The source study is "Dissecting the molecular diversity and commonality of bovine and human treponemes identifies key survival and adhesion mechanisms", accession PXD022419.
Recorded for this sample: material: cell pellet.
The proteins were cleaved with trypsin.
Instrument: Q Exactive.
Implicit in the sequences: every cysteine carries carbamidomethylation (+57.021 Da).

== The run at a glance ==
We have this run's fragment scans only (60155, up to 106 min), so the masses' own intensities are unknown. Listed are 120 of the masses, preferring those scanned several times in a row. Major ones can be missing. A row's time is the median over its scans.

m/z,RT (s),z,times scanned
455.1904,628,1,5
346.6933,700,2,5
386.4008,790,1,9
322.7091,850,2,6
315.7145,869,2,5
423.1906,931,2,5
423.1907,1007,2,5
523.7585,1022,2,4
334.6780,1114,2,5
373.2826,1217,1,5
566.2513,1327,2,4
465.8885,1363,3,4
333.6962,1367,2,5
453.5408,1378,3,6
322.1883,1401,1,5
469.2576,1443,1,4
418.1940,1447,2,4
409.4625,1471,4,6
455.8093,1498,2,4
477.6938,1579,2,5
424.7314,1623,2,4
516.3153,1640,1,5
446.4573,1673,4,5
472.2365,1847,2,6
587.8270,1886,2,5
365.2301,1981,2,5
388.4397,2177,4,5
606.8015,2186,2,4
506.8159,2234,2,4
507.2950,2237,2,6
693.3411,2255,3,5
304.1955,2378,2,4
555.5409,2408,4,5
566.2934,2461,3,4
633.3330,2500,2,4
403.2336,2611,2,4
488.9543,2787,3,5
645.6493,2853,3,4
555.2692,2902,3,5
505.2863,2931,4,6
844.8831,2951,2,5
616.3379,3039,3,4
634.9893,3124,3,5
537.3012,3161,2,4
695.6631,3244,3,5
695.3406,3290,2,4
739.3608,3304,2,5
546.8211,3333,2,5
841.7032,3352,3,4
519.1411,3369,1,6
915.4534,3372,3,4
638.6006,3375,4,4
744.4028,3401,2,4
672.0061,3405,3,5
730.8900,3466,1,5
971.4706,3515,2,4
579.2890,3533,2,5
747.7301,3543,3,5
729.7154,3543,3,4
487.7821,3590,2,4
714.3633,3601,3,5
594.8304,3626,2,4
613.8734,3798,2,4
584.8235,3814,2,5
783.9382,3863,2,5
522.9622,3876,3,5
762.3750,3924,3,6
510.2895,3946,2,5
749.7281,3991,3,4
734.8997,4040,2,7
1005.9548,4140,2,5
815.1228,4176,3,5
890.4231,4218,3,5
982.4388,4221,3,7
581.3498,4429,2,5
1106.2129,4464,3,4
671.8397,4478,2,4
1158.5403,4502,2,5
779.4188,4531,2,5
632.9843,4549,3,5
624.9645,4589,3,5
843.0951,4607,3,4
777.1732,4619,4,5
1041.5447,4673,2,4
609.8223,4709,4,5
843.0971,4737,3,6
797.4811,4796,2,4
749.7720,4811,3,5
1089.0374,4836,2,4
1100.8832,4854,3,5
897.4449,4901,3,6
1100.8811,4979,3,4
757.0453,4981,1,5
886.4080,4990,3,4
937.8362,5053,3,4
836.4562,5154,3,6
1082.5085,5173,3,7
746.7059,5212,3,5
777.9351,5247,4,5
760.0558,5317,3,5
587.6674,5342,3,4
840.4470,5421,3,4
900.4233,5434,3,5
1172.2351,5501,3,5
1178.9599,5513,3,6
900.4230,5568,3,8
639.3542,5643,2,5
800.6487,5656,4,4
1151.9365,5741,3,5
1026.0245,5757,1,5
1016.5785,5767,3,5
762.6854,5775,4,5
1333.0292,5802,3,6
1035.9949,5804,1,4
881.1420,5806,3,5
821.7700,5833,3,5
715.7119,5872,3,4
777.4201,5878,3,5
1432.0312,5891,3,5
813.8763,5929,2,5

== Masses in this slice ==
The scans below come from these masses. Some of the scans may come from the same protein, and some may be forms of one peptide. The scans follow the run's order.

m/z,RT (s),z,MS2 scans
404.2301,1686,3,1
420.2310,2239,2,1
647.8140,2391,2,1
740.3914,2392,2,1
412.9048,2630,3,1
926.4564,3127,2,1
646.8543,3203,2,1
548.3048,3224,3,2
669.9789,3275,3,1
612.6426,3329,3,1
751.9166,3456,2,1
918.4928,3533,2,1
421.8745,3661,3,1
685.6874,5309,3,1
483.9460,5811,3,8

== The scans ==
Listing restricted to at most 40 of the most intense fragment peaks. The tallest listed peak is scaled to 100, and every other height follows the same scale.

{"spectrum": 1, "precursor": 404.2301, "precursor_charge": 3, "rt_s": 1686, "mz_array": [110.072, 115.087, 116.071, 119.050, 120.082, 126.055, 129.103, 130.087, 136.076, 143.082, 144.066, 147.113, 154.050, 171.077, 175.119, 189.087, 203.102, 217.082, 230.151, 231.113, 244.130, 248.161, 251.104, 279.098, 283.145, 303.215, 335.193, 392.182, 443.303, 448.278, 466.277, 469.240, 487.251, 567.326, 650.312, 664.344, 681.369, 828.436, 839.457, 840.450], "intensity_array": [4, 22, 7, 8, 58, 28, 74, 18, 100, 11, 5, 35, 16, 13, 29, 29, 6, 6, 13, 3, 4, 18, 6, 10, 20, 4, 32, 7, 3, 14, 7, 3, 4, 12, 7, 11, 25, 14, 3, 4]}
Proposed peptide: AATKDYLISTK
Reliability: confident, 99%
Protein: Uncharacterized protein (FUT82_16345, A0AAE6IWP5, Treponema phagedenis)
Identified fragments:
- 115.087: a2
- 116.071: y2-NH3^2
- 129.103: y1-H2O
- 130.087: y1-NH3
- 136.076: imm Y
- 143.082: b2
- 147.113: y1
- 171.077: internal ST-H2O
- 189.087: internal ST
- 230.151: y2-H2O
- 244.130: b3
- 248.161: y2
- 251.104: internal DY-CO
- 279.098: internal DY
- 335.193: y3
- 392.182: internal DYL
- 448.278: y4
- 469.240: b5-H2O
- 487.251: b5
- 650.312: b6
- 839.457: y7
Probably co-isolated: SEYFNTYKR [z=3] - y1 175.119, b2 217.082, y2 303.215, y3 466.277, y4 567.326, y5 681.369, y6 828.436

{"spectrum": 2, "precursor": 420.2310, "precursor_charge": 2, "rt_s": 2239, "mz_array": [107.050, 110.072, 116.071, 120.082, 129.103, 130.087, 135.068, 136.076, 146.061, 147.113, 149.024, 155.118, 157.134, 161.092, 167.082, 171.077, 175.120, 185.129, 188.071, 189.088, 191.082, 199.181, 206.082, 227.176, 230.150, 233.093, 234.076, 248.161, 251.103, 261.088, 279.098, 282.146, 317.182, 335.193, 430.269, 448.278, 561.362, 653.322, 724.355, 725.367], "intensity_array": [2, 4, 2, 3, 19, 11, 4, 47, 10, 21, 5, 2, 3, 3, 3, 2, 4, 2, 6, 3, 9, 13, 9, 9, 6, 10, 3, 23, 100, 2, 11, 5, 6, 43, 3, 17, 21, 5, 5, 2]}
Against scan 1, this peptide measures about 371.22 Da lighter. Shared peaks include scan 1's y1, y2, y3 and y4. Moved by the same mass: scan 1's b6 to 279.098 (b2 here).
Proposed peptide: DYLISTK
Reliability: confident, 99%
Protein: Uncharacterized protein (FUT82_16345, A0AAE6IWP5, Treponema phagedenis)
Identified fragments:
- 129.103: y1-H2O
- 130.087: y1-NH3
- 136.076: imm Y
- 147.113: y1
- 161.092: internal ST-CO
- 171.077: internal ST-H2O
- 189.088: internal ST
- 199.181: internal LI-CO
- 227.176: internal LI
- 230.150: y2-H2O
- 248.161: y2
- 251.103: a2
- 261.088: b2-H2O
- 279.098: b2
- 317.182: y3-H2O
- 335.193: y3
- 430.269: y4-H2O
- 448.278: y4
- 561.362: y5

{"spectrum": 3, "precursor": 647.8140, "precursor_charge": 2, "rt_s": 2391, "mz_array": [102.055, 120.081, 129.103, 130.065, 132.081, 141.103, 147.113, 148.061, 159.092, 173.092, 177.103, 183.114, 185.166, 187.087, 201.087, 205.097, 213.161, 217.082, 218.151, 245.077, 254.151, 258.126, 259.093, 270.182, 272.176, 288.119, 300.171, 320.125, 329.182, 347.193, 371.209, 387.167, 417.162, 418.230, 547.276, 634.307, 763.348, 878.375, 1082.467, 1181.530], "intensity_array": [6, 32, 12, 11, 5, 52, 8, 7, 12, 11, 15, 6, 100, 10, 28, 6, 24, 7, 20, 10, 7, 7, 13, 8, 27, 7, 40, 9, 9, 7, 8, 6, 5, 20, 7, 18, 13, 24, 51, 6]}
Proposed peptide: IVGFDESEAEAK
Reliability: confident, 99%
Protein: Aspartate--tRNA ligase (aspS, A0A0B7GXJ0, Treponema phagedenis)
Identified fragments:
- 102.055: imm E
- 120.081: imm F
- 129.103: y1-H2O
- 147.113: y1
- 173.092: internal EA-CO
- 177.103: internal GF-CO
- 185.166: a2
- 201.087: internal EA
- 205.097: internal GF
- 213.161: b2
- 217.082: internal ES
- 218.151: y2
- 245.077: internal DE
- 270.182: b3
- 288.119: internal SEA
- 320.125: internal GFD
- 329.182: y3-H2O
- 347.193: y3
- 417.162: internal ESEA
- 418.230: y4
- 547.276: y5
- 634.307: y6
- 763.348: y7
- 878.375: y8
- 1082.467: y10
- 1181.530: y11

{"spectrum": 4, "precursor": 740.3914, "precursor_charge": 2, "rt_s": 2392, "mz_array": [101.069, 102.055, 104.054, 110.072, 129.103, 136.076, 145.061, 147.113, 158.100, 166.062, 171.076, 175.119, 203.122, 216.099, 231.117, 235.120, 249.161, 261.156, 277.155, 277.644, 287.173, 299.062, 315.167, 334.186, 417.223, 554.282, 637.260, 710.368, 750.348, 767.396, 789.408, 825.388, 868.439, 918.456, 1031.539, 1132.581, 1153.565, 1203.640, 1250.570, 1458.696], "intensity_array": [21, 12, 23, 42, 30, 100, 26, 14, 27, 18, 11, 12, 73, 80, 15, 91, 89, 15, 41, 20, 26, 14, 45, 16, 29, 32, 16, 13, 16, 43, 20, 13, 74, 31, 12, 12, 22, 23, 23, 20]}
Proposed peptide: YLATLETNQAEVK
Reliability: confident, 99%
Protein: Aspartate--tRNA ligase (aspS, A0A0B7GXJ0, Treponema phagedenis)
Identified fragments:
- 102.055: imm E
- 129.103: y1-H2O
- 136.076: imm Y
- 147.113: y1
- 249.161: a2
- 277.155: b2
- 789.408: y7
- 918.456: y8
- 1031.539: y9
- 1132.581: y10
Probably co-isolated: SGAVIPHVYAAGEVTGGVHGANR [z=3] - b2 145.061, y1 175.119, b3 216.099, b4 315.167, y4 417.223, y5 554.282, y7 710.368, y8 767.396, y9 868.439, y12 1153.565

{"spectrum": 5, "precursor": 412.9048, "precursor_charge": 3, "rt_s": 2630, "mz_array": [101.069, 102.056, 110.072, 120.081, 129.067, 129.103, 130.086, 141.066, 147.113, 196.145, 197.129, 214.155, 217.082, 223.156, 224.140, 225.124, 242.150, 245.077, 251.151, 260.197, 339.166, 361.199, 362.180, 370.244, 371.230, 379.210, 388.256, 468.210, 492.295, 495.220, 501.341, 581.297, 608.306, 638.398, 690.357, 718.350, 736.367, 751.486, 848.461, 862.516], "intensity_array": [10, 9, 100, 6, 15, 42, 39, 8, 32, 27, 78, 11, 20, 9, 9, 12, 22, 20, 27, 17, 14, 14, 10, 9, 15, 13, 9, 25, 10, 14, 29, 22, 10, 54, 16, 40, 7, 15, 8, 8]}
Proposed peptide: QLDELHLQIK
Reliability: confident, 99%
Protein: Aspartate--tRNA ligase (aspS, A0A0B7GXJ0, Treponema phagedenis)
Identified fragments:
- 101.069: a1
- 102.056: imm E
- 110.072: imm H
- 129.103: y1-H2O
- 130.086: y1-NH3
- 147.113: y1
- 214.155: a2
- 217.082: internal DE-CO
- 223.156: internal LH-CO
- 224.140: b2-H2O
- 225.124: b2-NH3
- 242.150: b2
- 245.077: internal DE
- 251.151: internal LH
- 260.197: y2
- 339.166: b3-H2O
- 370.244: y3-H2O
- 371.230: y3-NH3
- 379.210: internal HLQ
- 388.256: y3
- 468.210: b4-H2O
- 492.295: internal LHLQ
- 495.220: internal DELH
- 501.341: y4
- 581.297: b5-H2O
- 638.398: y5
- 718.350: b6-H2O
- 736.367: b6
- 751.486: y6
- 862.516: y7-H2O

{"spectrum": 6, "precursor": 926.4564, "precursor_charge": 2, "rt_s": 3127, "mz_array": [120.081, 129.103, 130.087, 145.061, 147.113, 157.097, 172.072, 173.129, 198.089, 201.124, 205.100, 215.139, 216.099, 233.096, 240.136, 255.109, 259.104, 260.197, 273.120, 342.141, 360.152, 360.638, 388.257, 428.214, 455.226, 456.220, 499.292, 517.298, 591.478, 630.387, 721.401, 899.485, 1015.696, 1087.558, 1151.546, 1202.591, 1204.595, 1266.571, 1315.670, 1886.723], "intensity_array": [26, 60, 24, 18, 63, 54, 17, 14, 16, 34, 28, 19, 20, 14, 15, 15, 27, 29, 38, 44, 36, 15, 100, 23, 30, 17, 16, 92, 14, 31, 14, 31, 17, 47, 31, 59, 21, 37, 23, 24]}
Proposed peptide: ISGNTLDSTGM[+15.9949]EIEGAIK
Reliability: fairly confident, 90%
Protein: Uncharacterized protein (FUT82_16345, A0AAE6IWP5, Treponema phagedenis)
Identified fragments:
- 129.103: y1-H2O
- 130.087: y1-NH3
- 145.061: internal SG
- 147.113: y1
- 172.072: internal GN
- 173.129: a2
- 198.089: internal NT-H2O
- 201.124: b2
- 215.139: internal TL
- 216.099: internal NT
- 240.136: b3-H2O
- 255.109: internal GNT-H2O
- 259.104: internal SGN
- 260.197: y2
- 273.120: internal GNT
- 360.152: internal SGNT
- 388.257: y4
- 455.226: b5-H2O
- 499.292: y5-H2O
- 517.298: y5
- 630.387: y6
- 899.485: y9-CH4SO
- 1087.558: y11-CH4SO
- 1202.591: y12-CH4SO
- 1315.670: y13-CH4SO

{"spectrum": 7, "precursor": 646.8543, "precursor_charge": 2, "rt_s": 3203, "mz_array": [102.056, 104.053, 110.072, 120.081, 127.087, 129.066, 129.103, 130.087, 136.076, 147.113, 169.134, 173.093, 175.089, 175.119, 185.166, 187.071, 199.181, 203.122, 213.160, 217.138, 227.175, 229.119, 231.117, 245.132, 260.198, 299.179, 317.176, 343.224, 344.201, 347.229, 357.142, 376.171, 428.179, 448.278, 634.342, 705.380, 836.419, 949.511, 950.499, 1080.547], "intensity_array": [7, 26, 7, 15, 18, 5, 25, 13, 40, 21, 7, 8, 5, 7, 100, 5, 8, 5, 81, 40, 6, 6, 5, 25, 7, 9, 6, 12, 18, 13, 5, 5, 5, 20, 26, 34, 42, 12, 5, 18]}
Proposed peptide: LVMLMAGETSIK
Reliability: doubtful, 35%
Alternative assignments: IVMLMAGETSIK [doubtful, 30%]; IVMIMAGETSIK [doubtful, 30%]
The I/L forms fit the peaks equally well.
Protein: Aspartate--tRNA ligase (aspS, A0A0B7GXJ0, Treponema phagedenis)
Identified fragments (first sequence):
- 102.056: imm E
- 104.053: imm M
- 129.066: internal AG
- 129.103: y1-H2O
- 130.087: y1-NH3
- 147.113: y1
- 185.166: a2
- 187.071: internal GE
- 203.122: internal VM-CO
- 213.160: b2
- 217.138: internal ML-CO
- 231.117: internal VM
- 245.132: internal ML
- 260.198: y2
- 344.201: b3
- 347.229: y3
- 376.171: internal MLM
- 448.278: y4
- 634.342: y6
- 705.380: y7
- 836.419: y8
- 949.511: y9
- 1080.547: y10

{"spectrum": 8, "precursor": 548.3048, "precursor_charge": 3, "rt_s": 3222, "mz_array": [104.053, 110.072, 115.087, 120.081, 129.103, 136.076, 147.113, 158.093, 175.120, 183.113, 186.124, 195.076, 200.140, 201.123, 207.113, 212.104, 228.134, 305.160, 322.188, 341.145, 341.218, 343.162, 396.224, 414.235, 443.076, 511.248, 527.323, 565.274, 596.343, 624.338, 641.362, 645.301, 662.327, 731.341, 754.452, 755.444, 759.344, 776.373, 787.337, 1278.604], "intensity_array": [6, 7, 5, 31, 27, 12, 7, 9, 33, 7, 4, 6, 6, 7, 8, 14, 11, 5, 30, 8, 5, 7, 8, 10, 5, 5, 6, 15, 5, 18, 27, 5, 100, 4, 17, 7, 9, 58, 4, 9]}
Proposed peptide: LGKDLNLLNPNEFR
Reliability: confident, 99%
Protein: Aspartate--tRNA ligase (aspS, A0A0B7GXJ0, Treponema phagedenis)
Identified fragments:
- 120.081: imm F
- 158.093: y1-NH3
- 175.120: y1
- 186.124: internal GK
- 200.140: internal LN-CO
- 212.104: internal NP
- 228.134: internal LN
- 305.160: y2-NH3
- 322.188: y2
- 341.145: internal PNE
- 341.218: internal LNL
- 343.162: internal DLN
- 396.224: b4-H2O
- 414.235: b4
- 527.323: b5
- 565.274: y4
- 624.338: b6-NH3
- 641.362: b6
- 645.301: y5-NH3
- 662.327: y5
- 754.452: b7
- 759.344: y6-NH3
- 776.373: y6

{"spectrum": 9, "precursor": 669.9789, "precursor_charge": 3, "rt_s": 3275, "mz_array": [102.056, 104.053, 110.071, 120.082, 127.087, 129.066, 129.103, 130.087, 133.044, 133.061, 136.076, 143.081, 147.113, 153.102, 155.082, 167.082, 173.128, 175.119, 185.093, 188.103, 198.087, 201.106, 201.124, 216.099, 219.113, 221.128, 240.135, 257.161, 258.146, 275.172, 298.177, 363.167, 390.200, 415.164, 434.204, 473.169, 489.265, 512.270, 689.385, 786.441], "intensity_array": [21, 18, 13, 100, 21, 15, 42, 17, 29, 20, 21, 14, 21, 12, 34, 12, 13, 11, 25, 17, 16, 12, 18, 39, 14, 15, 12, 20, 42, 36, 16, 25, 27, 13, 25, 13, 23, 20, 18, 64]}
Proposed peptide: NTFAVGPMEDCPSLVDQK
Reliability: confident, 99%
Protein: Aspartate--tRNA ligase (aspS, A0A0B7GXJ0, Treponema phagedenis)
Identified fragments:
- 102.056: imm E
- 104.053: imm M
- 120.082: imm F
- 127.087: internal GP-CO
- 129.103: y1-H2O
- 130.087: y1-NH3
- 133.044: imm C(cam)
- 147.113: y1
- 155.082: internal GP
- 167.082: internal PS-H2O
- 173.128: internal SL-CO
- 185.093: internal PS
- 188.103: a2
- 198.087: b2-H2O
- 201.124: internal SL
- 216.099: b2
- 219.113: internal FA
- 257.161: y2-H2O
- 258.146: y2-NH3
- 275.172: y2
- 298.177: internal PSL
- 363.167: b3
- 390.200: y3
- 415.164: internal GPME
- 434.204: b4
- 473.169: internal PMED
- 489.265: y4
- 512.270: internal PSLVD
- 689.385: y6
- 786.441: y7

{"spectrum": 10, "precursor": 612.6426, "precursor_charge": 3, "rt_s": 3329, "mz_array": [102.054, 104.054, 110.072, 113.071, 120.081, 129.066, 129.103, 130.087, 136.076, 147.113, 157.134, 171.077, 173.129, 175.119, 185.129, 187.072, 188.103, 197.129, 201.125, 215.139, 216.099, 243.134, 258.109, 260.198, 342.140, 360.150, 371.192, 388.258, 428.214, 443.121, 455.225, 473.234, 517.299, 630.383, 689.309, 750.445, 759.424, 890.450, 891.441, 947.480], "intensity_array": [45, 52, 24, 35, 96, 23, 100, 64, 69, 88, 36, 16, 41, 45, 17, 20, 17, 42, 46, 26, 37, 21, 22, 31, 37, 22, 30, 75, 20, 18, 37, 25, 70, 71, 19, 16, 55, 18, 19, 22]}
Against scan 6, the neutral mass is about 15.99 Da lighter. The peaks in common include that scan's b2, y1, y2, y4, y5 and y6.
Proposed peptide: ISGNTLDSTGMEIEGAIK
Reliability: confident, 99%
Protein: Uncharacterized protein (FUT82_16345, A0AAE6IWP5, Treponema phagedenis)
Identified fragments:
- 102.054: imm E
- 104.054: imm M
- 129.066: internal GA
- 129.103: y1-H2O
- 130.087: y1-NH3
- 147.113: y1
- 157.134: internal AI-CO
- 173.129: a2
- 185.129: internal AI
- 187.072: internal EG
- 188.103: internal NT-CO
- 197.129: internal TL-H2O
- 201.125: b2
- 215.139: internal TL
- 216.099: internal NT
- 243.134: internal EI
- 258.109: internal EGA
- 260.198: y2
- 360.150: internal SGNT
- 371.192: internal IEGA
- 388.258: y4
- 455.225: b5-H2O
- 473.234: b5
- 517.299: y5
- 630.383: y6
- 759.424: y7
- 947.480: y9

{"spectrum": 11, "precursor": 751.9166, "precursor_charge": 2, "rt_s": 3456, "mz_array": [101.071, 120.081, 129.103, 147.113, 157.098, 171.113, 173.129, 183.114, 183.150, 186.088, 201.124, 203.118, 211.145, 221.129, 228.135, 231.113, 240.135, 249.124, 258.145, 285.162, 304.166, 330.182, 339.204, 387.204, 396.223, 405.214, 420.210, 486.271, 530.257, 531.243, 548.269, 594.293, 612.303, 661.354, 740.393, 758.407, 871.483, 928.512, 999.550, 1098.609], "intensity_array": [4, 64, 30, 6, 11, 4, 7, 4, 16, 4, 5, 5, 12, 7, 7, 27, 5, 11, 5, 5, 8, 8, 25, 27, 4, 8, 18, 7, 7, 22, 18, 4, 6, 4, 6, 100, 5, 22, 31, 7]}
Proposed peptide: GVFTVAGIPIQGSEK
Reliability: confident, 99%
Protein: Uncharacterized protein (FUT82_16345, A0AAE6IWP5, Treponema phagedenis)
Identified fragments:
- 101.071: imm Q
- 120.081: imm F
- 129.103: a2
- 147.113: y1
- 157.098: b2
- 171.113: internal VA
- 173.129: internal TV-CO
- 183.114: internal TV-H2O
- 183.150: internal IP-CO
- 186.088: internal QG
- 201.124: internal TV
- 211.145: internal IP
- 221.129: internal FT-CO
- 228.135: internal VAG
- 231.113: internal FT-H2O
- 249.124: internal FT
- 258.145: y2-H2O
- 304.166: b3
- 339.204: internal PIQ
- 387.204: b4-H2O
- 396.223: internal PIQG
- 405.214: b4
- 420.210: y4
- 486.271: b5-H2O
- 530.257: y5-H2O
- 531.243: y5-NH3
- 548.269: y5
- 612.303: internal PIQGSE
- 661.354: y6
- 740.393: y7-H2O
- 758.407: y7
- 871.483: y8
- 928.512: y9
- 999.550: y10
- 1098.609: y11

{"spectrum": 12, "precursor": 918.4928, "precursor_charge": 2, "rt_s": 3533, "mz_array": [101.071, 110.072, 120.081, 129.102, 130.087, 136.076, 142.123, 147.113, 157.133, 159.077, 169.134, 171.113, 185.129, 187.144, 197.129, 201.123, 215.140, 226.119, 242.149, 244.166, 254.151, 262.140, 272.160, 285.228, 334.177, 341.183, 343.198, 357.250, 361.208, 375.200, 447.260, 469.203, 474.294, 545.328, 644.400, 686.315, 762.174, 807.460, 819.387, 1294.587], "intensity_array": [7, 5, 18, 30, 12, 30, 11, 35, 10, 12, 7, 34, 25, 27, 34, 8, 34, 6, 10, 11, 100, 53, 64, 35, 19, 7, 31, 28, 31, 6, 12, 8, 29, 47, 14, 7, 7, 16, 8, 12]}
Proposed peptide: ITGLASDGNTVYVAIVDK
Reliability: confident, 99%
Protein: Uncharacterized protein (FUT82_16345, A0AAE6IWP5, Treponema phagedenis)
Identified fragments:
- 129.102: y1-H2O
- 130.087: y1-NH3
- 136.076: imm Y
- 147.113: y1
- 157.133: internal LA-CO
- 159.077: internal TG
- 171.113: internal GL
- 185.129: internal LA
- 187.144: a2
- 197.129: b2-H2O
- 201.123: internal TV
- 215.140: b2
- 242.149: internal GLA
- 244.166: a3
- 254.151: b3-H2O
- 262.140: y2
- 272.160: b3
- 334.177: internal YVA
- 343.198: y3-H2O
- 361.208: y3
- 447.260: internal YVAI
- 474.294: y4
- 545.328: y5
- 644.400: y6
- 807.460: y7

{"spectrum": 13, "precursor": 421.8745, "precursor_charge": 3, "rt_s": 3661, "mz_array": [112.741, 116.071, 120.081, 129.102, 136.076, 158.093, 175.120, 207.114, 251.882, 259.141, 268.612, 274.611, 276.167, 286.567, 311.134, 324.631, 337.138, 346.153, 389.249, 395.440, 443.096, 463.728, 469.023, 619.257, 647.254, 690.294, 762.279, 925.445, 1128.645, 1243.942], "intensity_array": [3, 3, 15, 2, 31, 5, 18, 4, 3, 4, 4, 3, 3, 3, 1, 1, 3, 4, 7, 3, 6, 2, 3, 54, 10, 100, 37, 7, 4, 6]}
Proposed peptide: unknown

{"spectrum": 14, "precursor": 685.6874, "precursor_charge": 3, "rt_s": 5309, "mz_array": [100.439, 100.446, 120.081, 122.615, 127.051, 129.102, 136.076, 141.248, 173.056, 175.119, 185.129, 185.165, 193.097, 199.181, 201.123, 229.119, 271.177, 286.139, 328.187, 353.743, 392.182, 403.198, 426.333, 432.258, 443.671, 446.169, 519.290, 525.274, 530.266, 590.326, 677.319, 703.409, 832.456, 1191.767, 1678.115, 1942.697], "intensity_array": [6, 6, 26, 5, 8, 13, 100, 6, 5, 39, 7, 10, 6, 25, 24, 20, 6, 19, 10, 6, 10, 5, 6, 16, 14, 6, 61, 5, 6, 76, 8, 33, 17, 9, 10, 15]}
Proposed peptide: GDLYDLVLNGYELASGSIR
Reliability: tentative, 50%
Alternative assignments: GDLYDLVLNGYEIASGSIR [tentative, 50%]
The I/L forms fit the peaks equally well.
Protein: Aspartate--tRNA ligase (aspS, A0A0B7GXJ0, Treponema phagedenis)
Identified fragments (first sequence):
- 136.076: imm Y
- 173.056: b2
- 175.119: y1
- 185.129: internal LA
- 201.123: internal SI
- 229.119: internal DL
- 271.177: y2-NH3
- 286.139: b3
- 328.187: internal DLV
- 392.182: internal DLY
- 432.258: y4
- 519.290: y5
- 590.326: y6
- 677.319: b6
- 703.409: y7
- 832.456: y8

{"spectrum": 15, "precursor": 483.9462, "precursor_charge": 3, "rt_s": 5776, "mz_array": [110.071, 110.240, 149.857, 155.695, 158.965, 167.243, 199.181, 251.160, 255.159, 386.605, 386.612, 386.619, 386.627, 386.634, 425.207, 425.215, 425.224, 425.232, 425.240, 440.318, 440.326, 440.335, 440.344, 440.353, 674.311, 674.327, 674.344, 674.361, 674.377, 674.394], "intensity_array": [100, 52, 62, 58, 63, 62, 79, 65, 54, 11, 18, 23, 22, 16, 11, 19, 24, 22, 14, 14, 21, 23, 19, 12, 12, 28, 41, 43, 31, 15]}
Proposed peptide: unassigned

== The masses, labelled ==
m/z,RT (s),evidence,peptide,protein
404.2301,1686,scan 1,AATKDYLISTK,Uncharacterized protein (A0AAE6IWP5)
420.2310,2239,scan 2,DYLISTK,Uncharacterized protein (A0AAE6IWP5)
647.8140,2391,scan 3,IVGFDESEAEAK,aspS
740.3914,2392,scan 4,YLATLETNQAEVK,aspS
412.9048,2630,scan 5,QLDELHLQIK,aspS
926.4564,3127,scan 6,ISGNTLDSTGM[+15.9949]EIEGAIK,Uncharacterized protein (A0AAE6IWP5)
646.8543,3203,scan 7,LVMLMAGETSIK (I or L uncertain),aspS
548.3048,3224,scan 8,LGKDLNLLNPNEFR,aspS
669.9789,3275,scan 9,NTFAVGPMEDCPSLVDQK,aspS
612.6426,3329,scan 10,ISGNTLDSTGMEIEGAIK,Uncharacterized protein (A0AAE6IWP5)
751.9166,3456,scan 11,GVFTVAGIPIQGSEK,Uncharacterized protein (A0AAE6IWP5)
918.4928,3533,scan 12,ITGLASDGNTVYVAIVDK,Uncharacterized protein (A0AAE6IWP5)
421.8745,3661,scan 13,no label,-
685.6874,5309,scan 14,GDLYDLVLNGYELASGSIR (I or L uncertain),aspS
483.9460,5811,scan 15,no label,-

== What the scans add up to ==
- Scans 1, 2, 6, 10, 11 and 12: 5 peptides of Uncharacterized protein (FUT82_16345, A0AAE6IWP5, Treponema phagedenis). These scans cover residues 83-115 and 142-170 of its 335 residues.
- Scans 3, 4, 5, 7, 8, 9 and 14: 7 peptides of Aspartate--tRNA ligase (aspS, A0A0B7GXJ0, Treponema phagedenis). These scans cover residues 416-429, 462-493, 506-517, 542-553 and 561-588 of its 590 residues.